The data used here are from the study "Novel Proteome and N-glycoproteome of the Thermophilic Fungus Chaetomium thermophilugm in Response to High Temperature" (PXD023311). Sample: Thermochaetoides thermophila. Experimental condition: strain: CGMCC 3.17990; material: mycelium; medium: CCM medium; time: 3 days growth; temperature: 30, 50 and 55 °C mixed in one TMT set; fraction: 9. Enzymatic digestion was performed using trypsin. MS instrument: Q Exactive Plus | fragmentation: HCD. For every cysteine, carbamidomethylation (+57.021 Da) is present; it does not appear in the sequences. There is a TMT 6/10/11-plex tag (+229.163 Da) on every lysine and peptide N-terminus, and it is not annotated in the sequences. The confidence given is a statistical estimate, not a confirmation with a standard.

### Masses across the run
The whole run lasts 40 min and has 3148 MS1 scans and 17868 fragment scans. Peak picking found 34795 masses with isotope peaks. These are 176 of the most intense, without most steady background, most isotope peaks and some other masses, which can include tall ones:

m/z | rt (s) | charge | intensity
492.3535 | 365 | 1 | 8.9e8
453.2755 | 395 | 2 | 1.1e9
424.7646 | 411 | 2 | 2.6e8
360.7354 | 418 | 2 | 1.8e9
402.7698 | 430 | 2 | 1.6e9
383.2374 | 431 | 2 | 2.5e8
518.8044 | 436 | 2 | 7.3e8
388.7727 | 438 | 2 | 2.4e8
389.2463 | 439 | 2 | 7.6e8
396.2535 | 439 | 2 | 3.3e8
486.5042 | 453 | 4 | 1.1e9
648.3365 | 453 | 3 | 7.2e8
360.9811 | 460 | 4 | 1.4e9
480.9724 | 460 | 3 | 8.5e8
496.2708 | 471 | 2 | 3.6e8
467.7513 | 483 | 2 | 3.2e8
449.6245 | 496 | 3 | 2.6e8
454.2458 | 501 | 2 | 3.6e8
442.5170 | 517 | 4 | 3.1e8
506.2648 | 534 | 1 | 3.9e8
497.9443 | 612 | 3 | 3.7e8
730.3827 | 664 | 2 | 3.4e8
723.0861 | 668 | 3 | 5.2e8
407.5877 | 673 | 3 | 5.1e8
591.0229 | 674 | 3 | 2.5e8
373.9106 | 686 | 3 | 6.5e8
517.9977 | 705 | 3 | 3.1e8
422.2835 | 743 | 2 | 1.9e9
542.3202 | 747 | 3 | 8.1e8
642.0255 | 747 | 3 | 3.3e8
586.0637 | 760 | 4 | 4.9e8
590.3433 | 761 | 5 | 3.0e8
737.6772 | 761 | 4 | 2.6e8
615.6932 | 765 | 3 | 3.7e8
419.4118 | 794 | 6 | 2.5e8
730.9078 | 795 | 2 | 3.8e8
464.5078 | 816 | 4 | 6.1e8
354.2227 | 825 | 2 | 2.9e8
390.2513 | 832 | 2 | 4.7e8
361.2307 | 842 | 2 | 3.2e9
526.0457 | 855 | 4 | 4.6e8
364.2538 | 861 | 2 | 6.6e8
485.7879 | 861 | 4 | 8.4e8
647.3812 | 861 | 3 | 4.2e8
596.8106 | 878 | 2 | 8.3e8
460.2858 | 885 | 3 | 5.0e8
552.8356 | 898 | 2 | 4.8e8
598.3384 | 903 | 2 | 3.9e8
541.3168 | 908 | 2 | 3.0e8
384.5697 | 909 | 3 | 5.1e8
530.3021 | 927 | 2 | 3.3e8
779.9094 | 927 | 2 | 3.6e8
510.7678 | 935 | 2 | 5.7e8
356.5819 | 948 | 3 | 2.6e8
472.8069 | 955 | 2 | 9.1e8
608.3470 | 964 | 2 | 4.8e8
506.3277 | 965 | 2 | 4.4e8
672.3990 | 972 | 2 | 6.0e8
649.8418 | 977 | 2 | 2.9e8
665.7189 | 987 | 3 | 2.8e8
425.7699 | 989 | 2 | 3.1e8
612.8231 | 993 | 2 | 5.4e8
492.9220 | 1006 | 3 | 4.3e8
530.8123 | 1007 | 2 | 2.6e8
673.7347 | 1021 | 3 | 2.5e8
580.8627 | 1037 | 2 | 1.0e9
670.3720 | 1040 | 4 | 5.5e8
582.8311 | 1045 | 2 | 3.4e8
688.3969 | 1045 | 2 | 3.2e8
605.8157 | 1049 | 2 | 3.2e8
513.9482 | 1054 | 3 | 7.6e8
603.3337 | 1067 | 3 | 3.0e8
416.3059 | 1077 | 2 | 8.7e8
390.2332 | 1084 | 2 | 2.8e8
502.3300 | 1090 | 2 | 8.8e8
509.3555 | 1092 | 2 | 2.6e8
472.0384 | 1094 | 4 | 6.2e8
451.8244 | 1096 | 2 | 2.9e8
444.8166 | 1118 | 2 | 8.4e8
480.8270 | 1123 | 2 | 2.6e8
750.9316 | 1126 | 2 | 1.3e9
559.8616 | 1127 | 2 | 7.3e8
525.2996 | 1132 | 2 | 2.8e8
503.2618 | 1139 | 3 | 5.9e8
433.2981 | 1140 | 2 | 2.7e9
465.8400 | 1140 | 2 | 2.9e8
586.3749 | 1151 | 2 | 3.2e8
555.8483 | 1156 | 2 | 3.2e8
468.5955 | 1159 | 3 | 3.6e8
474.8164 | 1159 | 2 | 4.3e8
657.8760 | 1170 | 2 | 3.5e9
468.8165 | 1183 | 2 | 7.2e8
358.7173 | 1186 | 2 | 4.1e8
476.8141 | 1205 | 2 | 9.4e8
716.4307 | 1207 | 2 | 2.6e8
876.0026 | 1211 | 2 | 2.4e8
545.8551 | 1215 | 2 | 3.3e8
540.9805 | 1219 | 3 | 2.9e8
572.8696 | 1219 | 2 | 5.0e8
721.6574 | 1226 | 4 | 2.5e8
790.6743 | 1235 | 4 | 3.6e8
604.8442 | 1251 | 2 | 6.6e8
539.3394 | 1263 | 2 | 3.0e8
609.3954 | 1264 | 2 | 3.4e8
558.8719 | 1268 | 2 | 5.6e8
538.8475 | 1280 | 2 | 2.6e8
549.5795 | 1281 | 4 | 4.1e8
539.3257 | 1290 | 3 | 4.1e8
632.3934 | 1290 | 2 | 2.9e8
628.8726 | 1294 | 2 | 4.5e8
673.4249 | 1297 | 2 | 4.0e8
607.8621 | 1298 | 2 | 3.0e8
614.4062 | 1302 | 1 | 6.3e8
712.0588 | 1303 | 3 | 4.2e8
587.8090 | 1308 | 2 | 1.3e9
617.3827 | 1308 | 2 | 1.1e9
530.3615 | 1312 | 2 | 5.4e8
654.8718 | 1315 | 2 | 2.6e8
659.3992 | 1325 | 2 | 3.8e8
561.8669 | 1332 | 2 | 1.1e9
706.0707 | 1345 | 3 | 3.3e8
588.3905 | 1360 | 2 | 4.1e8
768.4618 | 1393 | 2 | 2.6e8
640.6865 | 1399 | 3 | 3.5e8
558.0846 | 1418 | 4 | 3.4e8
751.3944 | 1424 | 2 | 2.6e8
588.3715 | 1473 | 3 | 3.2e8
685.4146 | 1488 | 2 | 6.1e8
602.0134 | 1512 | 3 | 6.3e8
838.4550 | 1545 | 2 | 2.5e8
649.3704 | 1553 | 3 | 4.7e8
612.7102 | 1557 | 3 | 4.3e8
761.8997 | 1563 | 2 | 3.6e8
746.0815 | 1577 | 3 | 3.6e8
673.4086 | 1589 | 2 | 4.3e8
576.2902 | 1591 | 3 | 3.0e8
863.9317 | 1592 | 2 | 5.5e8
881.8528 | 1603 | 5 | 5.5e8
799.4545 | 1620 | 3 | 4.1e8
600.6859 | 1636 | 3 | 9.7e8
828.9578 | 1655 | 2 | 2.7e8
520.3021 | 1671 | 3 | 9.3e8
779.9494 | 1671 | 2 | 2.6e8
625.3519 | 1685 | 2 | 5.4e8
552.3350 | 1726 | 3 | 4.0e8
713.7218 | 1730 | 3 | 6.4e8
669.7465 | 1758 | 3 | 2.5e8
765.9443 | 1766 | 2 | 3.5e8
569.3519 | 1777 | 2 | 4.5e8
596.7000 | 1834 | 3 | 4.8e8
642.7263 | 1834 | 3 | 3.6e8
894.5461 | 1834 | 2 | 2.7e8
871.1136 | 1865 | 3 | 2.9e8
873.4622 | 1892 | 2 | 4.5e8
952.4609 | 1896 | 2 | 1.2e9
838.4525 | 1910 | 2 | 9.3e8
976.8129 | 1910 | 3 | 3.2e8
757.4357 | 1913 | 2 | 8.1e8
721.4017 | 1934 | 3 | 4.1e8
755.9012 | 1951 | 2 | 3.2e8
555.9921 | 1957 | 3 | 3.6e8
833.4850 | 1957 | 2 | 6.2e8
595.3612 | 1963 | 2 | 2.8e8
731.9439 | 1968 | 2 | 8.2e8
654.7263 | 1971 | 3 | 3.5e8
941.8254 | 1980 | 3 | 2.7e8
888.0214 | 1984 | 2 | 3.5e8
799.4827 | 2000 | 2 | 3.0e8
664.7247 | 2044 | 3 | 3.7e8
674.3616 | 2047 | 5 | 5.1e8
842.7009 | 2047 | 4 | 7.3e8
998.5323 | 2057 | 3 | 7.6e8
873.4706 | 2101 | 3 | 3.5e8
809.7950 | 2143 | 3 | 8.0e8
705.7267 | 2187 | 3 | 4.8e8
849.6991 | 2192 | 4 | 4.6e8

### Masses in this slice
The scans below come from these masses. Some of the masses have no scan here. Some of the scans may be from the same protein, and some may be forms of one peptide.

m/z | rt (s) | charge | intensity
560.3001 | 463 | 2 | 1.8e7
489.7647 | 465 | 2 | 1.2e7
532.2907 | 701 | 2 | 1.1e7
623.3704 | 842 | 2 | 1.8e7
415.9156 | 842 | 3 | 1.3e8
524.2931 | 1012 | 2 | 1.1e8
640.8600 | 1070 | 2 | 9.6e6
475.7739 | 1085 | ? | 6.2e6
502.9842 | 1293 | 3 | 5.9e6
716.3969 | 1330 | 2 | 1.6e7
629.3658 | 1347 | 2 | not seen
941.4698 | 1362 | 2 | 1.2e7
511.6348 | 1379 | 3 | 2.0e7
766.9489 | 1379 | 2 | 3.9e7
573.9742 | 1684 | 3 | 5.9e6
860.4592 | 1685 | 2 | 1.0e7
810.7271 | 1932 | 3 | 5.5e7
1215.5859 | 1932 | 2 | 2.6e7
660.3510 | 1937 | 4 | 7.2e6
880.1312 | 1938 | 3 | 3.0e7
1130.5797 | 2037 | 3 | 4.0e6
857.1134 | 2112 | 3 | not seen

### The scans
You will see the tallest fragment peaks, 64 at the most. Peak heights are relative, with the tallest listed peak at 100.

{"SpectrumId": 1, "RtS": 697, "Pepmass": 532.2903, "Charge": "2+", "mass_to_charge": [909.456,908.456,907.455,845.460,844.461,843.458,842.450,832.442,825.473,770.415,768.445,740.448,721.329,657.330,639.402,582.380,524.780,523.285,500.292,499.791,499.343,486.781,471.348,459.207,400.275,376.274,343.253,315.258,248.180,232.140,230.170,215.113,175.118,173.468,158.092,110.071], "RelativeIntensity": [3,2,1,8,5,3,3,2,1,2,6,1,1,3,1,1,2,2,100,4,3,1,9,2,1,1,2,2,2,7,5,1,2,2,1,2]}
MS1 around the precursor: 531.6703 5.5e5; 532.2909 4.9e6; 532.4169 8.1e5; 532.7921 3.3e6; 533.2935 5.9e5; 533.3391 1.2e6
Best hit: LGVM[+15.9949]GEGR
Certainty: very high, 99%
Runners-up: n/a
Protein: Oligopeptide transporter protein (CTHT_0074600, G0SI59, Chaetomium thermophilum)
Fragment annotation: y1-NH3+ = 158.09; y1+ = 175.12; y2-NH3+ = 215.11; cleaved tag = 230.17; y2+ = 232.14; a1+ = 315.26; b1+ = 343.25; b2+ = 400.28; a3+ = 471.35; b3+ = 499.34; precursor-CH4SO++ = 500.29; precursor-H2O++ = 523.29; b4-CH4SO+ = 582.38; b5-CH4SO+ = 639.40; y7-CH4SO+ = 657.33; y7+ = 721.33; b6-CH4SO+ = 768.45; b6+ = 832.44

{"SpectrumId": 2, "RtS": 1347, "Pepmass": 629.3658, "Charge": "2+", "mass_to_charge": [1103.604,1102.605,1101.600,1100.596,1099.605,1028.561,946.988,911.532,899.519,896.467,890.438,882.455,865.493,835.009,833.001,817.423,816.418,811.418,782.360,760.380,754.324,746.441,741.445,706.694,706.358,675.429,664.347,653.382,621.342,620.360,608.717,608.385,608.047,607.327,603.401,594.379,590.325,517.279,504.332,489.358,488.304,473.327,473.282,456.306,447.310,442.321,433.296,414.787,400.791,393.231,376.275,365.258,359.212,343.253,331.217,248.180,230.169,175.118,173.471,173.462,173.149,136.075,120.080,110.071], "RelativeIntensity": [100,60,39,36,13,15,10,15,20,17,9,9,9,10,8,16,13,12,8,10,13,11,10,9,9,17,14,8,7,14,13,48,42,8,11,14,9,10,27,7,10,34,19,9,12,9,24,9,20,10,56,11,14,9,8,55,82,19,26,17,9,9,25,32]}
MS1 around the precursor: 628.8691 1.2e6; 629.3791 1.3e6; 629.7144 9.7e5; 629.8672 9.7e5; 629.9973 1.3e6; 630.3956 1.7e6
Best hit: Q[+0.9840]SAFFAK
Certainty: very high, 99%
Runners-up: n/a
Protein: Oligopeptide transporter protein (CTHT_0074600, G0SI59, Chaetomium thermophilum)
Fragment annotation: immonium F = 120.08; cleaved tag = 230.17; a1+ = 331.22; b1+ = 359.21; y1+ = 376.28; y2+ = 447.31; b3+ = 517.28; y3+ = 594.38; precursor-H2O++ = 620.36; b4+ = 664.35; y4+ = 741.45; b5+ = 811.42; b6+ = 882.46; y6+ = 899.52

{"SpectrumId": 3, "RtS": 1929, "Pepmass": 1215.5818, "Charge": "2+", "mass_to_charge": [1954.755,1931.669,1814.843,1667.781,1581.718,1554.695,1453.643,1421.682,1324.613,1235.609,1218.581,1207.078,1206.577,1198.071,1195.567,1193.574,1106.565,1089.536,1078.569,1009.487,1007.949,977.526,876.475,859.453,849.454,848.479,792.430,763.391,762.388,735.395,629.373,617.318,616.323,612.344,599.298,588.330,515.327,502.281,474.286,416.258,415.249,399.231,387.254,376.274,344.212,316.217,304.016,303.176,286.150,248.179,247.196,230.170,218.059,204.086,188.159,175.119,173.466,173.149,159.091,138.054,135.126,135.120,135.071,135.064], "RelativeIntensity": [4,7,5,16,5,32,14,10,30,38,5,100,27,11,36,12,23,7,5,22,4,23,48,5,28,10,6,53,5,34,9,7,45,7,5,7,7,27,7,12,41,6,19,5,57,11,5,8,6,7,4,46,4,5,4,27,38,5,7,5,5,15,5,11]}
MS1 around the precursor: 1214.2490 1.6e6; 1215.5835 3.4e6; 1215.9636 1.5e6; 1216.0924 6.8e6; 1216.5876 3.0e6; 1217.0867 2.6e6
Best hit: NASNFLTEEWCGYNVLQR
Certainty: very high, 99%
Runners-up: n/a
Protein: NADH-ubiquinone oxidoreductase 78 kDa subunit, mitochondrial (CTHT_0005960, G0RYA1, Chaetomium thermophilum)
Fragment annotation: immonium W = 159.09; y1+ = 175.12; CG internal = 218.06; cleaved tag = 230.17; y2-NH3+ = 286.15; y2+ = 303.18; a1+ = 316.22; b1+ = 344.21; a2+ = 387.25; y3-NH3+ = 399.23; b2+ = 415.25; y3+ = 416.26; a3+ = 474.29; b3+ = 502.28; y4+ = 515.33; a4+ = 588.33; b4-NH3+ = 599.30; y5-NH3+ = 612.34; b4+ = 616.32; y5+ = 629.37; a5+ = 735.40; b5+ = 763.39; y6+ = 792.43; a6+ = 848.48; y7+ = 849.45; b6-NH3+ = 859.45; b6+ = 876.48; b7+ = 977.53; y8+ = 1009.49; a8+ = 1078.57; b8-NH3+ = 1089.54; b8+ = 1106.57; y9+ = 1195.57; precursor-H2O++ = 1206.58; precursor-NH3++ = 1207.08; b9-NH3+ = 1218.58; b9+ = 1235.61; y10+ = 1324.61; b10+ = 1421.68; y11+ = 1453.64; y12+ = 1554.70; b11+ = 1581.72; y13+ = 1667.78; y14+ = 1814.84

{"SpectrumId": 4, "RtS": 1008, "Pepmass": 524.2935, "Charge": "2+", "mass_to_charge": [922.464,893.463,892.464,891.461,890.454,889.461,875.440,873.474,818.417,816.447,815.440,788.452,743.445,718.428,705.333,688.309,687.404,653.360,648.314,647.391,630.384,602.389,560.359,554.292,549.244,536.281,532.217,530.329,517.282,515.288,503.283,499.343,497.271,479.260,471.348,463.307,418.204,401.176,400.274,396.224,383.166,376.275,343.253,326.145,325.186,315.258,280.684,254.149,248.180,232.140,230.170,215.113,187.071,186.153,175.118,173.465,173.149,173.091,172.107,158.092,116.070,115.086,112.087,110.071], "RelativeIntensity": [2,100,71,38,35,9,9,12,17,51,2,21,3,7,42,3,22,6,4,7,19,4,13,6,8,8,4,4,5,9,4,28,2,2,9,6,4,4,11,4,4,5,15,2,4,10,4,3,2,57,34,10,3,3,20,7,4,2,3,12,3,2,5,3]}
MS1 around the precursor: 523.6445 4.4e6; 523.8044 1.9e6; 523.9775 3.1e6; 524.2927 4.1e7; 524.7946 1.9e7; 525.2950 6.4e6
Compared with scan 1, this peptide measures about 15.99 Da lighter. The peaks in common include that scan's b1+, b2+, b3+, y1+ and y2+. Moved by the same mass: that scan's b6+ to 816.45, y7+ to 705.33.
Best hit: LGVMGEGR
Certainty: very high, 99%
Runners-up: n/a
Protein: Oligopeptide transporter protein (CTHT_0074600, G0SI59, Chaetomium thermophilum)
Fragment annotation: immonium R-NH3 = 112.09; y1-NH3+ = 158.09; y1+ = 175.12; GE internal = 187.07; y2-NH3+ = 215.11; cleaved tag = 230.17; y2+ = 232.14; a1+ = 315.26; b1+ = 343.25; b2+ = 400.27; y4-NH3+ = 401.18; y4+ = 418.20; a3+ = 471.35; b3+ = 499.34; precursor-H2O++ = 515.29; y5-NH3+ = 532.22; y5+ = 549.24; a4+ = 602.39; b4+ = 630.38; y6+ = 648.31; b5+ = 687.40; y7-NH3+ = 688.31; y7+ = 705.33; a6+ = 788.45; b6+ = 816.45; b7+ = 873.47

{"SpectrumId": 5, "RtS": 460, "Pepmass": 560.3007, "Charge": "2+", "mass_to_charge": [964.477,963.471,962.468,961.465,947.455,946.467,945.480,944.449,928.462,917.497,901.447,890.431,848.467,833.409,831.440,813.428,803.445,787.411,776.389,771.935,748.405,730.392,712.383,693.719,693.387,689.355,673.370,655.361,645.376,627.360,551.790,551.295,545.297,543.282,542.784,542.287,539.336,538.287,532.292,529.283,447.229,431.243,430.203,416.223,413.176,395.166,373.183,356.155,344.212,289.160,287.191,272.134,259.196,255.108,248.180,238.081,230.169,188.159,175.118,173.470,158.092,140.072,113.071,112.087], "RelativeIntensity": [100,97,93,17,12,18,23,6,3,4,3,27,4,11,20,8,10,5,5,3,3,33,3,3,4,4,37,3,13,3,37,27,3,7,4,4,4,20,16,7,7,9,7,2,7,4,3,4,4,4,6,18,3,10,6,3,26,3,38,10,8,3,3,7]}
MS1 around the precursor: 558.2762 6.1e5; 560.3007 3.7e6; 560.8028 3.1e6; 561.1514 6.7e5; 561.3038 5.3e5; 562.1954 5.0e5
Best hit: GGSEIGTNR
Certainty: very high, 99%
Runners-up: n/a
Protein: ATP-dependent 6-phosphofructokinase (CTHT_0014530, G0S1R4, Chaetomium thermophilum)
Fragment annotation: immonium R-NH3 = 112.09; y1-NH3+ = 158.09; y1+ = 175.12; cleaved tag = 230.17; a1+ = 259.20; y2-NH3+ = 272.13; b1+ = 287.19; y2+ = 289.16; b2+ = 344.21; y3-NH3+ = 373.18; y4-NH3+ = 430.20; b3+ = 431.24; y4+ = 447.23; y5-NH3+ = 543.28; precursor-H2O++ = 551.30; precursor-NH3++ = 551.79; a5+ = 645.38; b5-H2O+ = 655.36; b5+ = 673.37; y6+ = 689.36; b6-H2O+ = 712.38; b6+ = 730.39; y7+ = 776.39; a7+ = 803.45; b7-H2O+ = 813.43; b7+ = 831.44; y8+ = 833.41; b8-NH3+ = 928.46; b8+ = 945.48

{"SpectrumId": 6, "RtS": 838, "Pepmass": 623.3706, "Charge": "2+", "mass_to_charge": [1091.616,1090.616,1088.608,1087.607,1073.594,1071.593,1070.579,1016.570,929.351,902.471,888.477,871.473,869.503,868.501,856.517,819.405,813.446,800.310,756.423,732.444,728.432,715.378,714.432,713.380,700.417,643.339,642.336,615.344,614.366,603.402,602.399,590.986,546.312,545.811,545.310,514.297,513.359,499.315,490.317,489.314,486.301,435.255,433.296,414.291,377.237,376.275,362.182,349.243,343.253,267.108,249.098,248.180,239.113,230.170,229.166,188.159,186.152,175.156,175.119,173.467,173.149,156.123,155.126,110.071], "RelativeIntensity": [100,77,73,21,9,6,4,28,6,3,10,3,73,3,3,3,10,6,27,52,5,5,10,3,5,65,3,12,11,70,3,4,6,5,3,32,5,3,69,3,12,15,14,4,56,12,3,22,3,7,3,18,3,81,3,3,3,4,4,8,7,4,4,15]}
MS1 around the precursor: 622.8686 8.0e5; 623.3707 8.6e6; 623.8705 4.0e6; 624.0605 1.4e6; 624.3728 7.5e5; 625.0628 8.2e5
Best hit: FHEIGGK
Certainty: very high, 99%
Runners-up: n/a
Protein: NADH-ubiquinone oxidoreductase 78 kDa subunit, mitochondrial (CTHT_0005960, G0RYA1, Chaetomium thermophilum)
Fragment annotation: immonium H = 110.07; cleaved tag = 230.17; HE-CO internal = 239.11; HE-H2O internal = 249.10; HE internal = 267.11; a1+ = 349.24; y1+ = 376.28; b1+ = 377.24; y2+ = 433.30; y6++ = 435.26; a2+ = 486.30; y3+ = 490.32; b2+ = 514.30; y4+ = 603.40; precursor-H2O++ = 614.37; a3+ = 615.34; b3+ = 643.34; y5-H2O+ = 714.43; a4+ = 728.43; y5+ = 732.44; b4+ = 756.42; b5+ = 813.45; y6+ = 869.50

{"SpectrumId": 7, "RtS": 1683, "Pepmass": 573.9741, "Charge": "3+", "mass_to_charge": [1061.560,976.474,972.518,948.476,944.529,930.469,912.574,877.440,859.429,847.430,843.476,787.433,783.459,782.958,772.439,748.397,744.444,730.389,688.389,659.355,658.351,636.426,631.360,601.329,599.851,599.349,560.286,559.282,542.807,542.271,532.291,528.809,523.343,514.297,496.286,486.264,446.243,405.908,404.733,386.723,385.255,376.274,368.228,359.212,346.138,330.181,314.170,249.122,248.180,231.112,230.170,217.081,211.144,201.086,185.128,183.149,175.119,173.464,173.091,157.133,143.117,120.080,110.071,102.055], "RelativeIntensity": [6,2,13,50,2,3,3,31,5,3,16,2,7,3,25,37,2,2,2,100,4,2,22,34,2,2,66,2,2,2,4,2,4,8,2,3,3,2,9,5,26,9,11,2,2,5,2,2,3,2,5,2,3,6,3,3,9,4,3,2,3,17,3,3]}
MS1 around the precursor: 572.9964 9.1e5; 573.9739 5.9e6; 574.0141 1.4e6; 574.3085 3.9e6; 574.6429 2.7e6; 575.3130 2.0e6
Best hit: ESNVLAEFSEPIR
Certainty: very high, 99%
Runners-up: n/a
Protein: Nucleoporin NUP145 (NUP145, G0SAK3, Chaetomium thermophilum)
Fragment annotation: immonium E = 102.06; immonium F = 120.08; LA-CO internal = 157.13; AE-CO internal = 173.09; y1+ = 175.12; PI-CO internal = 183.15; LA internal = 185.13; AE internal = 201.09; PI internal = 211.14; SE internal = 217.08; cleaved tag = 230.17; LAE internal = 314.17; b1+ = 359.21; y3-NH3+ = 368.23; y3+ = 385.26; b2+ = 446.24; y4-H2O+ = 496.29; y4+ = 514.30; a3+ = 532.29; b3-H2O+ = 542.27; b3+ = 560.29; y5+ = 601.33; a4+ = 631.36; b4+ = 659.36; y6-H2O+ = 730.39; a5+ = 744.44; y6+ = 748.40; b5+ = 772.44; b6+ = 843.48; y7-H2O+ = 859.43; y7+ = 877.44; y8-H2O+ = 930.47; a7+ = 944.53; y8+ = 948.48; b7+ = 972.52; y9+ = 1061.56

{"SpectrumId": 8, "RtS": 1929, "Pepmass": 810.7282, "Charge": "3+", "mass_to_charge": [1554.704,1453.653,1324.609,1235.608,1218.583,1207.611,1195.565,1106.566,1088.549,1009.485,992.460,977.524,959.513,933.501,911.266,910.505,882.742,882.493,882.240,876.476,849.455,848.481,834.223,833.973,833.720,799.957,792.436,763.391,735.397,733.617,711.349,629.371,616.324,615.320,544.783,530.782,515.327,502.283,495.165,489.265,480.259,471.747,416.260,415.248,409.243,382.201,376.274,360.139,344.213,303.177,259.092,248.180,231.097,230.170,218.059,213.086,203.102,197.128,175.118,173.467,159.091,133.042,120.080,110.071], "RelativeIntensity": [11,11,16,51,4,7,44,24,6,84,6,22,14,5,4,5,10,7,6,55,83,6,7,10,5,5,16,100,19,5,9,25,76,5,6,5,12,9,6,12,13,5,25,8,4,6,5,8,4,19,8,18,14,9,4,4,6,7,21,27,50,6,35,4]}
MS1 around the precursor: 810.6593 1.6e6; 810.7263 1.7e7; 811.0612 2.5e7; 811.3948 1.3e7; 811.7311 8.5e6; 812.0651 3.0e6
Same neutral mass as scan 3, at another charge and at about the same time. Shared peaks include that scan's y5+, y6+, y7+, y8+, y9+, y10+, y11+ and y12+.
Best hit: NASNFLTEEWCGYNVLQR
Certainty: very high, 99%
Runners-up: n/a
Protein: NADH-ubiquinone oxidoreductase 78 kDa subunit, mitochondrial (CTHT_0005960, G0RYA1, Chaetomium thermophilum)
Fragment annotation: immonium F = 120.08; immonium C(cam) = 133.04; immonium W = 159.09; y1+ = 175.12; TE-CO internal = 203.10; TE-H2O internal = 213.09; CG internal = 218.06; cleaved tag = 230.17; TE internal = 231.10; EE internal = 259.09; y2+ = 303.18; b1+ = 344.21; TEE internal = 360.14; b2+ = 415.25; y3+ = 416.26; CGYN internal = 495.17; b3+ = 502.28; y4+ = 515.33; b4+ = 616.32; y5+ = 629.37; a5+ = 735.40; b5+ = 763.39; y6+ = 792.44; a6+ = 848.48; y7+ = 849.46; b6+ = 876.48; b7-H2O+ = 959.51; b7+ = 977.52; y8-NH3+ = 992.46; y8+ = 1009.49; b8-H2O+ = 1088.55; b8+ = 1106.57; y9+ = 1195.57; a9+ = 1207.61; b9-NH3+ = 1218.58; b9+ = 1235.61; y10+ = 1324.61; y11+ = 1453.65; y12+ = 1554.70

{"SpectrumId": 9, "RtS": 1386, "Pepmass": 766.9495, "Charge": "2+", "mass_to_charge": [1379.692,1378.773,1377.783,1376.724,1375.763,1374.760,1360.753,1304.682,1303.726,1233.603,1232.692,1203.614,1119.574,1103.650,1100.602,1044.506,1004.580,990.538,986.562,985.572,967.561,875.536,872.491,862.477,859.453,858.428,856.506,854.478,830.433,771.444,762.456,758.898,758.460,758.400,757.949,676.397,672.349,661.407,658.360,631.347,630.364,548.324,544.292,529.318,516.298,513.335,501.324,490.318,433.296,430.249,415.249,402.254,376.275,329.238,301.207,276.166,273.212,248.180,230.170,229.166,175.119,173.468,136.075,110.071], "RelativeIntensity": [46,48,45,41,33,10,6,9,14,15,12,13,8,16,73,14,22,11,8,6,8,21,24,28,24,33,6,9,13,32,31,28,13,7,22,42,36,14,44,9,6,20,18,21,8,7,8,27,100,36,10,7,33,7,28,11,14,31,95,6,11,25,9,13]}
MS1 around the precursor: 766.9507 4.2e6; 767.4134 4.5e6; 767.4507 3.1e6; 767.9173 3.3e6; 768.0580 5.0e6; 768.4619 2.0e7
Best hit: AEVELTIDGK
Certainty: very high, 99%
Runners-up: n/a
Protein: NADH-ubiquinone oxidoreductase 78 kDa subunit, mitochondrial (CTHT_0005960, G0RYA1, Chaetomium thermophilum)
Fragment annotation: cleaved tag = 230.17; a1+ = 273.21; b1+ = 301.21; y1+ = 376.28; a2+ = 402.25; b2+ = 430.25; y2+ = 433.30; a3+ = 501.32; b3+ = 529.32; y3+ = 548.32; a4+ = 630.36; b4+ = 658.36; y4+ = 661.41; precursor-H2O++ = 757.95; y5+ = 762.46; b5+ = 771.44; b6-H2O+ = 854.48; b6+ = 872.49; y6+ = 875.54; b7-H2O+ = 967.56; b7+ = 985.57; y7-H2O+ = 986.56; y7+ = 1004.58; b8+ = 1100.60; y8+ = 1103.65; y9+ = 1232.69

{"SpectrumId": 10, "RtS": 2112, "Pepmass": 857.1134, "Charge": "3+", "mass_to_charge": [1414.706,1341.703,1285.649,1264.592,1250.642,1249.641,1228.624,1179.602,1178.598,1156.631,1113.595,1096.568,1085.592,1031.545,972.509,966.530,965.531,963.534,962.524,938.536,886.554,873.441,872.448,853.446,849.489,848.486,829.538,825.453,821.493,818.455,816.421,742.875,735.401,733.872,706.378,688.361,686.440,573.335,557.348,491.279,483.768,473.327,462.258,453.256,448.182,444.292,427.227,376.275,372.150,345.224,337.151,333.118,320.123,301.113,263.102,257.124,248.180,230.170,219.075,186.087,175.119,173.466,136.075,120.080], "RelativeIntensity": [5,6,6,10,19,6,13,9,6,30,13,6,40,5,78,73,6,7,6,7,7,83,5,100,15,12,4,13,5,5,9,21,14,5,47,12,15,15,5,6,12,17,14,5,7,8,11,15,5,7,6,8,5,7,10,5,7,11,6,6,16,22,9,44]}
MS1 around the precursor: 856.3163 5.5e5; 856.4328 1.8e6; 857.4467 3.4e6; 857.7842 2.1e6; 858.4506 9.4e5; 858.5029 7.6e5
Best hit: MTPFFIFDGQAIVGQDEVAVR
Certainty: very high, 99%
Runners-up: n/a
Protein: Nuclease-like protein (CTHT_0061690, G0SFD8, Chaetomium thermophilum)
Fragment annotation: immonium F = 120.08; y1+ = 175.12; GQ internal = 186.09; cleaved tag = 230.17; GQA internal = 257.12; FD internal = 263.10; DGQ internal = 301.11; FDG internal = 320.12; y3+ = 345.22; DGQA internal = 372.15; y4+ = 444.29; FDGQ internal = 448.18; b2+ = 462.26; y5+ = 573.34; y6+ = 688.36; b4+ = 706.38; y7+ = 816.42; a5+ = 825.45; b5+ = 853.45; y8+ = 873.44; a6+ = 938.54; b6+ = 966.53; y9+ = 972.51; y10+ = 1085.59; b7+ = 1113.60; y11+ = 1156.63; b8+ = 1228.62; b9+ = 1285.65; y13+ = 1341.70

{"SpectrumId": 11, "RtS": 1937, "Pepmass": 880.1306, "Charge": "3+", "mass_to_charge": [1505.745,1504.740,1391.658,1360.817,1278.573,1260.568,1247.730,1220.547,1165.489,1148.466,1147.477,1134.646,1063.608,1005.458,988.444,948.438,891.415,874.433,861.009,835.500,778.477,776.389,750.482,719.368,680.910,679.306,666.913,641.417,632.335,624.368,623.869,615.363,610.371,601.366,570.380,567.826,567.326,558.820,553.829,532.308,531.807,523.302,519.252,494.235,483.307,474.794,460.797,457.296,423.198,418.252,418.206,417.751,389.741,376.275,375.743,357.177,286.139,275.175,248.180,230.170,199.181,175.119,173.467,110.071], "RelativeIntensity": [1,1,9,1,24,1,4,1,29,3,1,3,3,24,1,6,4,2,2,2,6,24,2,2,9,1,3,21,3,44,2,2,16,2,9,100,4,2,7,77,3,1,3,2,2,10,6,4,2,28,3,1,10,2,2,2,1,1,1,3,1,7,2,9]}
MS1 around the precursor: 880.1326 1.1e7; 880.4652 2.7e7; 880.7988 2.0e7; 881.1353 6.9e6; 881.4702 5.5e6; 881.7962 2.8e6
Best hit: NLIAHGIDALIICGGDGSLTGADR
Certainty: very high, 99%
Runners-up: n/a
Protein: ATP-dependent 6-phosphofructokinase (CTHT_0014530, G0S1R4, Chaetomium thermophilum)
Fragment annotation: immonium H = 110.07; y1+ = 175.12; cleaved tag = 230.17; GID internal = 286.14; GIDA internal = 357.18; b5++ = 389.74; y4+ = 418.21; b6++ = 418.25; HGID internal = 423.20; b2+ = 457.30; b7++ = 474.79; y5+ = 519.25; b8-H2O++ = 523.30; b8++ = 532.31; b9-H2O++ = 558.82; b9++ = 567.83; b3+ = 570.38; b10-H2O++ = 615.36; b10++ = 624.37; y6+ = 632.34; b4+ = 641.42; b11++ = 680.91; y7+ = 719.37; a5+ = 750.48; y8+ = 776.39; b5+ = 778.48; b6+ = 835.50; y9+ = 891.42; y10+ = 948.44; y11+ = 1005.46; b8+ = 1063.61; b9+ = 1134.65; y12-H2O+ = 1147.48; y12-NH3+ = 1148.47; y12+ = 1165.49; b10+ = 1247.73; y13-H2O+ = 1260.57; y13+ = 1278.57; b11+ = 1360.82; y14+ = 1391.66; y15+ = 1504.74; y15+ 13C = 1505.75

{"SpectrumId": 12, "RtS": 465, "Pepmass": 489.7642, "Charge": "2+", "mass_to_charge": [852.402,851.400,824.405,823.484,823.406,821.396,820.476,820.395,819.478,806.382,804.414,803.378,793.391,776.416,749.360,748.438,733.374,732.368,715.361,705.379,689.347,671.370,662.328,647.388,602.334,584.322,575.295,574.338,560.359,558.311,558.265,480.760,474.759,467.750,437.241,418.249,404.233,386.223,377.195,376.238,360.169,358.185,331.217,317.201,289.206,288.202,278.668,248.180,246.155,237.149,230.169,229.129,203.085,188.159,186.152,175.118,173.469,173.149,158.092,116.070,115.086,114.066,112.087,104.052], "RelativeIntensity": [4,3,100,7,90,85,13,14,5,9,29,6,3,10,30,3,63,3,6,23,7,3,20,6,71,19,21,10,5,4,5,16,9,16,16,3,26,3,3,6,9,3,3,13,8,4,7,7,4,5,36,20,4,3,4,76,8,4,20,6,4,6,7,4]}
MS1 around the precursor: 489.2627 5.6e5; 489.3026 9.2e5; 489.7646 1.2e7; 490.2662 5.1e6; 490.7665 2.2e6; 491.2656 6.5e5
Best hit: SSPTMAR
Certainty: very high, 99%
Runners-up: n/a
Protein: NADH-ubiquinone oxidoreductase 78 kDa subunit, mitochondrial (CTHT_0005960, G0RYA1, Chaetomium thermophilum)
Fragment annotation: immonium M = 104.05; immonium R-NH3 = 112.09; y1-NH3+ = 158.09; y1+ = 175.12; MA internal = 203.09; y2-NH3+ = 229.13; cleaved tag = 230.17; y2+ = 246.16; a1+ = 289.21; b1+ = 317.20; y3-NH3+ = 360.17; a2+ = 376.24; y3+ = 377.20; b2-H2O+ = 386.22; b2+ = 404.23; precursor-H2O++ = 480.76; y5-NH3+ = 558.27; a4+ = 574.34; y5+ = 575.30; b4-H2O+ = 584.32; b4+ = 602.33; y6+ = 662.33; a5+ = 705.38; b5-H2O+ = 715.36; b5+ = 733.37; a6+ = 776.42; b6+ = 804.41

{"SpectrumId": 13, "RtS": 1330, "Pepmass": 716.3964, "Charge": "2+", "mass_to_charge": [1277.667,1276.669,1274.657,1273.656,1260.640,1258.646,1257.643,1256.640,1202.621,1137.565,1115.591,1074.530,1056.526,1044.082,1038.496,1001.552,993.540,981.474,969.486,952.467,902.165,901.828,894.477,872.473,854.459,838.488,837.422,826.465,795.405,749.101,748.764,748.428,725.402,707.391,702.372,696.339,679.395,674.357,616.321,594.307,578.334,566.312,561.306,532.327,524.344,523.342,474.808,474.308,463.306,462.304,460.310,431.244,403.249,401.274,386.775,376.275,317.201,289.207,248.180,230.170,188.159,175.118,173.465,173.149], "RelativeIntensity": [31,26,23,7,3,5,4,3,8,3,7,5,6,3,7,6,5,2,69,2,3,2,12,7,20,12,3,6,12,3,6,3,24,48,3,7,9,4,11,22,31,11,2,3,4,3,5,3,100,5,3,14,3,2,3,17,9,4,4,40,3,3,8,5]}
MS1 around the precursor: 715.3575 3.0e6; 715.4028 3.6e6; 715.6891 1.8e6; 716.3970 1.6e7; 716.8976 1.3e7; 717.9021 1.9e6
Best hit: SNYLFN[+0.9840]SK
Certainty: very high, 99%
Runners-up: n/a
Protein: NADH-ubiquinone oxidoreductase 78 kDa subunit, mitochondrial (CTHT_0005960, G0RYA1, Chaetomium thermophilum)
Fragment annotation: cleaved tag = 230.17; a1+ = 289.21; b1+ = 317.20; y1+ = 376.28; a2+ = 403.25; b2+ = 431.24; y2+ = 463.31; y3-NH3+ = 561.31; a3+ = 566.31; y3+ = 578.33; b3+ = 594.31; a4+ = 679.40; b4+ = 707.39; y4+ = 725.40; a5+ = 826.47; y5+ = 838.49; b5+ = 854.46; b6-NH3+ = 952.47; b6+ = 969.49; y6+ = 1001.55; b7+ = 1056.53; y7+ = 1115.59

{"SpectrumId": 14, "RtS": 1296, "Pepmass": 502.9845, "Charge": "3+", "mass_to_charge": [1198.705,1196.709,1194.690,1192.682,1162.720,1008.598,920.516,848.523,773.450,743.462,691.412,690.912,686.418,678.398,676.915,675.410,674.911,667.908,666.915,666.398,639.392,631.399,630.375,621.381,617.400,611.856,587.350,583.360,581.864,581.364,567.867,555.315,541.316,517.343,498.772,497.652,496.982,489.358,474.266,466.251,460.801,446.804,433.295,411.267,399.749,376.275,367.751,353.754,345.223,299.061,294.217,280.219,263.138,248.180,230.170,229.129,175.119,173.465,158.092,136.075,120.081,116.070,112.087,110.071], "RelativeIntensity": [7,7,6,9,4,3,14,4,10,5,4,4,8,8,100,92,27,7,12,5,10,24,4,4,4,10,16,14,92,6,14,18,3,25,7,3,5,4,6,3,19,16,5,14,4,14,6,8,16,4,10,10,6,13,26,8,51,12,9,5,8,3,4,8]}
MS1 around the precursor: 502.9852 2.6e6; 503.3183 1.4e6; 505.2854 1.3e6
Best hit: KFSVLEVAR
Certainty: very high, 99%
Runners-up: n/a
Protein: COP9 signalosome complex subunit 6 (CTHT_0037820, G0S874, Chaetomium thermophilum)
Fragment annotation: immonium R-NH3 = 112.09; immonium F = 120.08; y1-NH3+ = 158.09; y1+ = 175.12; y2-NH3+ = 229.13; cleaved tag = 230.17; b1++ = 294.22; y3+ = 345.22; b2++ = 367.75; b3++ = 411.27; b4++ = 460.80; y4+ = 474.27; precursor-H2O+++ = 496.98; b5++ = 517.34; b6++ = 581.86; y5+ = 587.35; b7++ = 631.40; b8++ = 666.92; y6+ = 686.42; y7+ = 773.45; y8+ = 920.52; b6+ = 1162.72

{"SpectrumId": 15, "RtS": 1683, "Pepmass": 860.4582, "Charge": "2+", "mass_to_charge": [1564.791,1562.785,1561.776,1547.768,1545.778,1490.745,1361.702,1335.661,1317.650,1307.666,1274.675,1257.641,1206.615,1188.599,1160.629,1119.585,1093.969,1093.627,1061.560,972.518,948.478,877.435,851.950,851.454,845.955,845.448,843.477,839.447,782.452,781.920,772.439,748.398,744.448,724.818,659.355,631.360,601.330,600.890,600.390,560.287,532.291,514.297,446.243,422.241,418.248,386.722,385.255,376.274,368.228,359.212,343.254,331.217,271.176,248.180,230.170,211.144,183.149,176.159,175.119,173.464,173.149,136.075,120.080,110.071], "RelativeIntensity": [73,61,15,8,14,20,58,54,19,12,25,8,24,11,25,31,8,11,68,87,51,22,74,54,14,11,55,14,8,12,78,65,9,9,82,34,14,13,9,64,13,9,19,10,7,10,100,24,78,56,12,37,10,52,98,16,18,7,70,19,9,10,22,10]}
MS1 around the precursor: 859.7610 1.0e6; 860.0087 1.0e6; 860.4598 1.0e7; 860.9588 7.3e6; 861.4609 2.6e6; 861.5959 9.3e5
Same neutral mass as scan 7, at another charge and at about the same time. Shared peaks include scan 7's y1+, y3+, y4+, y5+, y6+, y7+, y8+ and y9+.
Best hit: ESNVLAEFSEPIR
Certainty: very high, 99%
Runners-up: n/a
Protein: Nucleoporin NUP145 (NUP145, G0SAK3, Chaetomium thermophilum)
Fragment annotation: immonium F = 120.08; y1+ = 175.12; PI-CO internal = 183.15; PI internal = 211.14; cleaved tag = 230.17; y2-NH3+ = 271.18; a1+ = 331.22; b1+ = 359.21; y3-NH3+ = 368.23; y3+ = 385.26; a2+ = 418.25; b2+ = 446.24; y4+ = 514.30; a3+ = 532.29; b3+ = 560.29; y5+ = 601.33; a4+ = 631.36; b4+ = 659.36; a5+ = 744.45; y6+ = 748.40; b5+ = 772.44; b6+ = 843.48; precursor-H2O++ = 851.45; precursor-NH3++ = 851.95; y7+ = 877.44; y8+ = 948.48; b7+ = 972.52; y9+ = 1061.56; b8+ = 1119.59; y10+ = 1160.63; b9-H2O+ = 1188.60; b9+ = 1206.62; y11-NH3+ = 1257.64; y11+ = 1274.68; a10+ = 1307.67; b10-H2O+ = 1317.65; b10+ = 1335.66; y12+ = 1361.70

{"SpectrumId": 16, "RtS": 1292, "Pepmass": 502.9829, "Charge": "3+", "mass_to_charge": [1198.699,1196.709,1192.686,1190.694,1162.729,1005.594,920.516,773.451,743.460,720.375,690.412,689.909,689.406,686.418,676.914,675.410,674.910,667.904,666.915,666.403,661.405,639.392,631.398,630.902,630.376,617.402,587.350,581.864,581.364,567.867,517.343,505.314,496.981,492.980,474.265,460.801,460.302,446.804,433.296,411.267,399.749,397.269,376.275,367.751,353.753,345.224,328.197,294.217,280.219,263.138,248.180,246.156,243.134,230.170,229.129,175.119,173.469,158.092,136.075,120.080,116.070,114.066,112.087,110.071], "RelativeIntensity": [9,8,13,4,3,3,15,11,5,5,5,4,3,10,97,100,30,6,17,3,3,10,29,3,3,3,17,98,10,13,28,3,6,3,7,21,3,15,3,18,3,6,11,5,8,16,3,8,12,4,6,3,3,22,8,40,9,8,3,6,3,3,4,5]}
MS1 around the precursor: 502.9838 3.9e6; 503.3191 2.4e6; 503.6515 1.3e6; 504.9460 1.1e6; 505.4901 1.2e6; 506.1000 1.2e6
The same precursor as scan 14 and at about the same time. Shared peaks include that scan's b8++, y1+, y3+, y4+, y5+, y6+, y7+ and y8+.
Best hit: KFSVLEVAR
Certainty: very high, 99%
Runners-up: n/a
Protein: COP9 signalosome complex subunit 6 (CTHT_0037820, G0S874, Chaetomium thermophilum)
Fragment annotation: immonium R-NH3 = 112.09; immonium F = 120.08; y1-NH3+ = 158.09; y1+ = 175.12; y2-NH3+ = 229.13; cleaved tag = 230.17; LE internal = 243.13; y2+ = 246.16; b1++ = 294.22; y3-NH3+ = 328.20; y3+ = 345.22; b2++ = 367.75; b3++ = 411.27; b4++ = 460.80; y4+ = 474.27; precursor-H2O+++ = 496.98; b5++ = 517.34; b6++ = 581.86; y5+ = 587.35; b7++ = 631.40; b8++ = 666.92; y6+ = 686.42; y7+ = 773.45; y8+ = 920.52; b6+ = 1162.73

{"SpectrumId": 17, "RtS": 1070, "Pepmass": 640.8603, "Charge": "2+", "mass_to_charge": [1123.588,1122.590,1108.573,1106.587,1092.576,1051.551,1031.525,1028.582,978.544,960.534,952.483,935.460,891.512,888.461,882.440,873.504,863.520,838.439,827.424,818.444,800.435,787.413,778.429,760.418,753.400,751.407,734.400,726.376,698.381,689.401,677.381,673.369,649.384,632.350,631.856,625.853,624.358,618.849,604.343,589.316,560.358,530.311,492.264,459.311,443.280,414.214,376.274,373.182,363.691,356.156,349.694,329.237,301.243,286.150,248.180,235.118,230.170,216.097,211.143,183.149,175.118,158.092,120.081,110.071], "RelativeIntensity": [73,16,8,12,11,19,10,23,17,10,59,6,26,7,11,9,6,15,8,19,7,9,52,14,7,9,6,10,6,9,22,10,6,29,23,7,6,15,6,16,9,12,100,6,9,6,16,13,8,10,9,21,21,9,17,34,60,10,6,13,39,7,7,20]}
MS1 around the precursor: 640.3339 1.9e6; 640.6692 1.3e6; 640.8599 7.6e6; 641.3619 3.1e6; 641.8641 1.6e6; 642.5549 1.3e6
Best hit: VNSFTISQR
Certainty: very high, 99%
Runners-up: n/a
Protein: Nucleoporin NUP145 (NUP145, G0SAK3, Chaetomium thermophilum)
Fragment annotation: immonium F = 120.08; y1-NH3+ = 158.09; y1+ = 175.12; SQ internal = 216.10; cleaved tag = 230.17; y2-NH3+ = 286.15; a1+ = 301.24; b1+ = 329.24; y3-NH3+ = 373.18; b2+ = 443.28; b3+ = 530.31; y5+ = 604.34; precursor-H2O++ = 631.86; precursor-NH3++ = 632.35; a4+ = 649.38; b4+ = 677.38; y6+ = 751.41; b5-H2O+ = 760.42; b5+ = 778.43; y7+ = 838.44; a6+ = 863.52; b6-H2O+ = 873.50; b6+ = 891.51; y8-NH3+ = 935.46; y8+ = 952.48; b7-H2O+ = 960.53; b7+ = 978.54

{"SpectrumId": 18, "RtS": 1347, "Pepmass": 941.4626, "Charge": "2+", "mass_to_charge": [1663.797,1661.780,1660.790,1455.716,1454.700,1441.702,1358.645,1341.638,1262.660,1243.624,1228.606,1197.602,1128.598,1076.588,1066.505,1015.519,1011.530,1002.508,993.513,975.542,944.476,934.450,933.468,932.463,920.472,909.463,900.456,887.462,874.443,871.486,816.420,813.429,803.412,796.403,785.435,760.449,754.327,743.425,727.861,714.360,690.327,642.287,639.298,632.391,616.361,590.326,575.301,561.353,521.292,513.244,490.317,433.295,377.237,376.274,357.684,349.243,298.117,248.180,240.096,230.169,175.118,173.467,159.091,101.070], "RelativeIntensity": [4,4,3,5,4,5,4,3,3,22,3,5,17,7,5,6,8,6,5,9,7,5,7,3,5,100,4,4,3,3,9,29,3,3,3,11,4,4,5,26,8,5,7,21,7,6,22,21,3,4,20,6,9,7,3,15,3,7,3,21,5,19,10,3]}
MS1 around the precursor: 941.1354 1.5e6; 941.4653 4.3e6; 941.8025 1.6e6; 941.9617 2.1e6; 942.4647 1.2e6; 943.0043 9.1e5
Best hit: FM[+15.9949]N[+0.9840]DIAGAPELGSTGR
Certainty: very high, 99%
Runners-up: n/a
Protein: NADH-ubiquinone oxidoreductase 78 kDa subunit, mitochondrial (CTHT_0005960, G0RYA1, Chaetomium thermophilum)
Fragment annotation: y1+ = 175.12; cleaved tag = 230.17; a1+ = 349.24; b1+ = 377.24; b3-CH4SO+ = 575.30; y6+ = 590.33; b3+ = 639.30; b4-CH4SO+ = 690.33; b4+ = 754.33; b5-CH4SO+ = 803.41; y8+ = 816.42; b6-CH4SO+ = 874.44; y9+ = 887.46; precursor-CH4SO++ = 909.46; precursor-H2O++ = 932.46; y10+ = 944.48; b8-CH4SO+ = 1002.51; y11+ = 1015.52; b8+ = 1066.51; y12+ = 1128.60; b10-CH4SO+ = 1228.61; y13+ = 1243.62; y14-NH3+ = 1341.64; y14+ = 1358.65

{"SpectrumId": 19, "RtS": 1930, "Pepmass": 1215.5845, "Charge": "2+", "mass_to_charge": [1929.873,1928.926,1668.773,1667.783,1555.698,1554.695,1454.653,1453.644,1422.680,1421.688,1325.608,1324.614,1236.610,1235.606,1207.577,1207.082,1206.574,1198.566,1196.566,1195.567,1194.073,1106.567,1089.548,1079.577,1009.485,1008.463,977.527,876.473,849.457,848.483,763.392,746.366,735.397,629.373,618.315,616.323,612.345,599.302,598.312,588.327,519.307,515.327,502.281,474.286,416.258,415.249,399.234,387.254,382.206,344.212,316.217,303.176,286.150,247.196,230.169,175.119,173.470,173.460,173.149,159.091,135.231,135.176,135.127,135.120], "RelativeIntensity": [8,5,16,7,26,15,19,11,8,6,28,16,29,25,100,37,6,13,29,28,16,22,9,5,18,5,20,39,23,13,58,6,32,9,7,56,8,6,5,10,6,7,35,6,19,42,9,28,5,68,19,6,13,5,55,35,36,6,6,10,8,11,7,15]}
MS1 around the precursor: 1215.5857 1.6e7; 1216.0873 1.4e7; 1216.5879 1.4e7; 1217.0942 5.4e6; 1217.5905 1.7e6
The same precursor as scan 3 and at about the same time. Shared peaks include that scan's y5+, y7+, y8+, y9+, y10+, y11+, y12+ and y13+.
Best hit: NASNFLTEEWCGYNVLQR
Certainty: very high, 99%
Runners-up: n/a
Protein: NADH-ubiquinone oxidoreductase 78 kDa subunit, mitochondrial (CTHT_0005960, G0RYA1, Chaetomium thermophilum)
Fragment annotation: immonium W = 159.09; y1+ = 175.12; cleaved tag = 230.17; y2-NH3+ = 286.15; y2+ = 303.18; a1+ = 316.22; b1+ = 344.21; a2+ = 387.25; y3-NH3+ = 399.23; b2+ = 415.25; y3+ = 416.26; a3+ = 474.29; b3+ = 502.28; y4+ = 515.33; a4+ = 588.33; b4-H2O+ = 598.31; b4-NH3+ = 599.30; y5-NH3+ = 612.35; b4+ = 616.32; y5+ = 629.37; a5+ = 735.40; b5-NH3+ = 746.37; b5+ = 763.39; a6+ = 848.48; y7+ = 849.46; b6+ = 876.47; b7+ = 977.53; y16++ = 1008.46; y8+ = 1009.49; b8-NH3+ = 1089.55; b8+ = 1106.57; y9+ = 1195.57; y9+ 13C = 1196.57; precursor-H2O++ = 1206.57; precursor-NH3++ = 1207.08; precursor-NH3++ 13C = 1207.58; b9+ = 1235.61; b9+ 13C = 1236.61; y10+ = 1324.61; b10+ = 1421.69; b10+ 13C = 1422.68; y11+ = 1453.64; y11+ 13C = 1454.65; y12+ = 1554.70; y12+ 13C = 1555.70; y13+ = 1667.78

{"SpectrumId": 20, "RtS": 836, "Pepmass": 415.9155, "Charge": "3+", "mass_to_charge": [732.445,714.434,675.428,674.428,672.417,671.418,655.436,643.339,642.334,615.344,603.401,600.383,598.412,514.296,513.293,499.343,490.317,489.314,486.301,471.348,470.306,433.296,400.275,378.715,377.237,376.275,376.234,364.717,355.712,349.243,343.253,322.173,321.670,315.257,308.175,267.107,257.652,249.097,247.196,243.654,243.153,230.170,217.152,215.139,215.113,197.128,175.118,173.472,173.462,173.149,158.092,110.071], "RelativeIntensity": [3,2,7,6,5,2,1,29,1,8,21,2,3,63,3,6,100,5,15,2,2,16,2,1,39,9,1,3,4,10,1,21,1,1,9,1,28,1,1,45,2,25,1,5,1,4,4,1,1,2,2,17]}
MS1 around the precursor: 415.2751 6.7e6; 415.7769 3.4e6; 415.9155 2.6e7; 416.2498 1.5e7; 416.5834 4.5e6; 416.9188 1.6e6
The same neutral mass as scan 6, at another charge and at about the same time. The peaks in common include that scan's b1+, b2+, b3+, y1+, y2+, y3+, y4+ and y5+.
Best hit: FHEIGGK
Certainty: very high, 99%
Runners-up: n/a
Protein: NADH-ubiquinone oxidoreductase 78 kDa subunit, mitochondrial (CTHT_0005960, G0RYA1, Chaetomium thermophilum)
Fragment annotation: immonium H = 110.07; y2++ = 217.15; cleaved tag = 230.17; HE-H2O internal = 249.10; b2++ = 257.65; HE internal = 267.11; b3++ = 322.17; a1+ = 349.24; y1+ = 376.28; b1+ = 377.24; b4++ = 378.72; y2+ = 433.30; a2+ = 486.30; y3+ = 490.32; b2+ = 514.30; y4+ = 603.40; a3+ = 615.34; b3+ = 643.34; y5-H2O+ = 714.43; y5+ = 732.45

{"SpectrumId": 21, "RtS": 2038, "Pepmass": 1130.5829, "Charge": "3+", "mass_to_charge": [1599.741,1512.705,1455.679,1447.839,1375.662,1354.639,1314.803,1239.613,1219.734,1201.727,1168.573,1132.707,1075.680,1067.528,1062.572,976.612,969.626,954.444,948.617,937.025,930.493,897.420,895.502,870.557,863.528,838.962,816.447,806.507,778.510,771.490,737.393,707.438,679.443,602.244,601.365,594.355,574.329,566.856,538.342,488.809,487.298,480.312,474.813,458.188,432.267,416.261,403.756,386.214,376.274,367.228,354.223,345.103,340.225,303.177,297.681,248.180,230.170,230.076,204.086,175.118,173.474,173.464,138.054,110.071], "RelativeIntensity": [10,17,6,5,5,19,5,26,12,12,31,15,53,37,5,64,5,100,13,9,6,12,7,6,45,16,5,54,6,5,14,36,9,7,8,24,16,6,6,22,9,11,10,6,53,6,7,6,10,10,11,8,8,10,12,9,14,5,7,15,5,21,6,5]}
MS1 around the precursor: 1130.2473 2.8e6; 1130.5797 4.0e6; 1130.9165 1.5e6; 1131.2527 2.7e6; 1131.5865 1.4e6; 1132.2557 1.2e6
Best hit: HLNIVGLVGSIDNDLSGTDATIGCYSALQR with an M+1 precursor
Certainty: very high, 99%
Runners-up: n/a
Protein: ATP-dependent 6-phosphofructokinase (CTHT_0014530, G0S1R4, Chaetomium thermophilum)
Fragment annotation: immonium H = 110.07; y1+ = 175.12; DN internal = 230.08; cleaved tag = 230.17; b3++ = 297.68; y2+ = 303.18; DND internal = 345.10; b4++ = 354.22; b1+ = 367.23; b5++ = 403.76; y3+ = 416.26; b6++ = 432.27; IDND internal = 458.19; b2+ = 480.31; y4+ = 487.30; b7++ = 488.81; b8++ = 538.34; b9++ = 566.86; y5+ = 574.33; b3+ = 594.36; b10-H2O++ = 601.37; a4+ = 679.44; b4+ = 707.44; y6+ = 737.39; a5+ = 778.51; b5+ = 806.51; b14++ = 838.96; b6+ = 863.53; b15++ = 895.50; y7+ = 897.42; a7+ = 948.62; y8+ = 954.44; b7+ = 976.61; y9+ = 1067.53; b8+ = 1075.68; b9+ = 1132.71; y10+ = 1168.57; b10-H2O+ = 1201.73; b10+ = 1219.73; y11+ = 1239.61; b11-H2O+ = 1314.80; y12+ = 1354.64; b12+ = 1447.84; y13+ = 1455.68; y14+ = 1512.71; y15+ = 1599.74

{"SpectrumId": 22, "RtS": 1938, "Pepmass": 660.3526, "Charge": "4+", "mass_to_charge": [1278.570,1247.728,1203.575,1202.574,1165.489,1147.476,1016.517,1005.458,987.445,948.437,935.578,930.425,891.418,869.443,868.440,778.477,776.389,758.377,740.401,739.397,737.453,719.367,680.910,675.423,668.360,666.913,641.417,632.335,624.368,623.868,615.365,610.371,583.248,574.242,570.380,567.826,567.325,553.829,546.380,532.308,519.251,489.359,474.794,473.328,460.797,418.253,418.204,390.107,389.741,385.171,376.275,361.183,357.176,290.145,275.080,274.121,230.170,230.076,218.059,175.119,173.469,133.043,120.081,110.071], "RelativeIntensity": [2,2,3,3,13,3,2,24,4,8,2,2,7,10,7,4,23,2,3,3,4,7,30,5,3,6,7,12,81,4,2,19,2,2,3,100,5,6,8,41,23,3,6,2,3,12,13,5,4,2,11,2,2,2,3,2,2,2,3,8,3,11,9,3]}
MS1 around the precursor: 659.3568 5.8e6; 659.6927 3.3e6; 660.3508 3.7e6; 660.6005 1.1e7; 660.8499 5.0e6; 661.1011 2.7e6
The same neutral mass as scan 11, at another charge and at about the same time. The peaks in common include scan 11's y6+, y7+, y8+, y9+, y10+, y11+, y12+ and y13+.
Best hit: NLIAHGIDALIICGGDGSLTGADR
Certainty: very high, 99%
Runners-up: n/a
Protein: ATP-dependent 6-phosphofructokinase (CTHT_0014530, G0S1R4, Chaetomium thermophilum)
Fragment annotation: immonium H = 110.07; immonium C(cam) = 133.04; y1+ = 175.12; CG internal = 218.06; GGD internal = 230.08; cleaved tag = 230.17; IC internal = 274.12; CGG internal = 275.08; y2+ = 290.15; GIDA internal = 357.18; y3+ = 361.18; b5++ = 389.74; CGGD internal = 390.11; y4+ = 418.20; b6++ = 418.25; b7++ = 474.79; y5+ = 519.25; b8++ = 532.31; b9++ = 567.83; b3+ = 570.38; y12-H2O++ = 574.24; y12++ = 583.25; b10-H2O++ = 615.37; b10++ = 624.37; y6+ = 632.34; b4+ = 641.42; b11++ = 680.91; y7+ = 719.37; b12++ = 737.45; y8-H2O+ = 758.38; y8+ = 776.39; b5+ = 778.48; y9+ = 891.42; y10-H2O+ = 930.43; y10+ = 948.44; y11-H2O+ = 987.45; y11+ = 1005.46; y12-H2O+ = 1147.48; y12+ = 1165.49; b10+ = 1247.73; y13+ = 1278.57

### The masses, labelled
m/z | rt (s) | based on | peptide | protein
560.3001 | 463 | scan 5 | GGSEIGTNR | ATP-dependent 6-phosphofructokinase (G0S1R4)
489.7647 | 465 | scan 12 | SSPTMAR | NADH-ubiquinone oxidoreductase 78 kDa subunit, mitochondrial (G0RYA1)
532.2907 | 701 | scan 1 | LGVM[+15.9949]GEGR | Oligopeptide transporter protein (G0SI59)
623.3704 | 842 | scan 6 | FHEIGGK | NADH-ubiquinone oxidoreductase 78 kDa subunit, mitochondrial (G0RYA1)
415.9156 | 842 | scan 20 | FHEIGGK | NADH-ubiquinone oxidoreductase 78 kDa subunit, mitochondrial (G0RYA1)
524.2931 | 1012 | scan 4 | LGVMGEGR | Oligopeptide transporter protein (G0SI59)
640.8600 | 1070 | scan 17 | VNSFTISQR | NUP145
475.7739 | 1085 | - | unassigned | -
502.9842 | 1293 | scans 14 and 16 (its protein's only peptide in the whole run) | KFSVLEVAR | COP9 signalosome complex subunit 6 (G0S874) (rests on one peptide)
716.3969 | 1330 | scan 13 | SNYLFN[+0.9840]SK | NADH-ubiquinone oxidoreductase 78 kDa subunit, mitochondrial (G0RYA1)
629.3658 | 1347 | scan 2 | Q[+0.9840]SAFFAK | Oligopeptide transporter protein (G0SI59)
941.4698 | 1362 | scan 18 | FM[+15.9949]N[+0.9840]DIAGAPELGSTGR | NADH-ubiquinone oxidoreductase 78 kDa subunit, mitochondrial (G0RYA1)
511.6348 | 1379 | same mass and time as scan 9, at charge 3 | AEVELTIDGK | NADH-ubiquinone oxidoreductase 78 kDa subunit, mitochondrial (G0RYA1)
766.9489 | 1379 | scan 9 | AEVELTIDGK | NADH-ubiquinone oxidoreductase 78 kDa subunit, mitochondrial (G0RYA1)
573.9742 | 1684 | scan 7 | ESNVLAEFSEPIR | NUP145
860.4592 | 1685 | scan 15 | ESNVLAEFSEPIR | NUP145
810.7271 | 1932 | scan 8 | NASNFLTEEWCGYNVLQR | NADH-ubiquinone oxidoreductase 78 kDa subunit, mitochondrial (G0RYA1)
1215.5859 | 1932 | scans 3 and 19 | NASNFLTEEWCGYNVLQR | NADH-ubiquinone oxidoreductase 78 kDa subunit, mitochondrial (G0RYA1)
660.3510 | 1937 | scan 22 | NLIAHGIDALIICGGDGSLTGADR | ATP-dependent 6-phosphofructokinase (G0S1R4)
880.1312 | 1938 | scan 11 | NLIAHGIDALIICGGDGSLTGADR | ATP-dependent 6-phosphofructokinase (G0S1R4)
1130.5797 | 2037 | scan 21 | HLNIVGLVGSIDNDLSGTDATIGCYSALQR with an M+1 precursor | ATP-dependent 6-phosphofructokinase (G0S1R4)
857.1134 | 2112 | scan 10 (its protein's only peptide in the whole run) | MTPFFIFDGQAIVGQDEVAVR | Nuclease-like protein (G0SFD8) (rests on one peptide)

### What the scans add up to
- Scans 1, 2 and 4: 2 peptides of Oligopeptide transporter protein (CTHT_0074600, G0SI59, Chaetomium thermophilum). These scans cover residues 160-167 and 415-421 of its 745 residues.
- Scans 3, 6, 8, 9, 12, 13, 18, 19 and 20: 6 peptides of NADH-ubiquinone oxidoreductase 78 kDa subunit, mitochondrial (CTHT_0005960, G0RYA1, Chaetomium thermophilum). These scans cover residues 39-48, 163-169, 197-212, 398-405, 513-530 and 712-718 of its 750 residues.
- Scans 5, 11, 21 and 22: 3 peptides of ATP-dependent 6-phosphofructokinase (CTHT_0014530, G0S1R4, Chaetomium thermophilum). These scans cover residues 244-267, 295-324 and 616-624 of its 936 residues.
- Scans 7, 15 and 17: 2 peptides of Nucleoporin NUP145 (NUP145, G0SAK3, Chaetomium thermophilum). These scans cover residues 1427-1439 and 1464-1472 of its 1793 residues.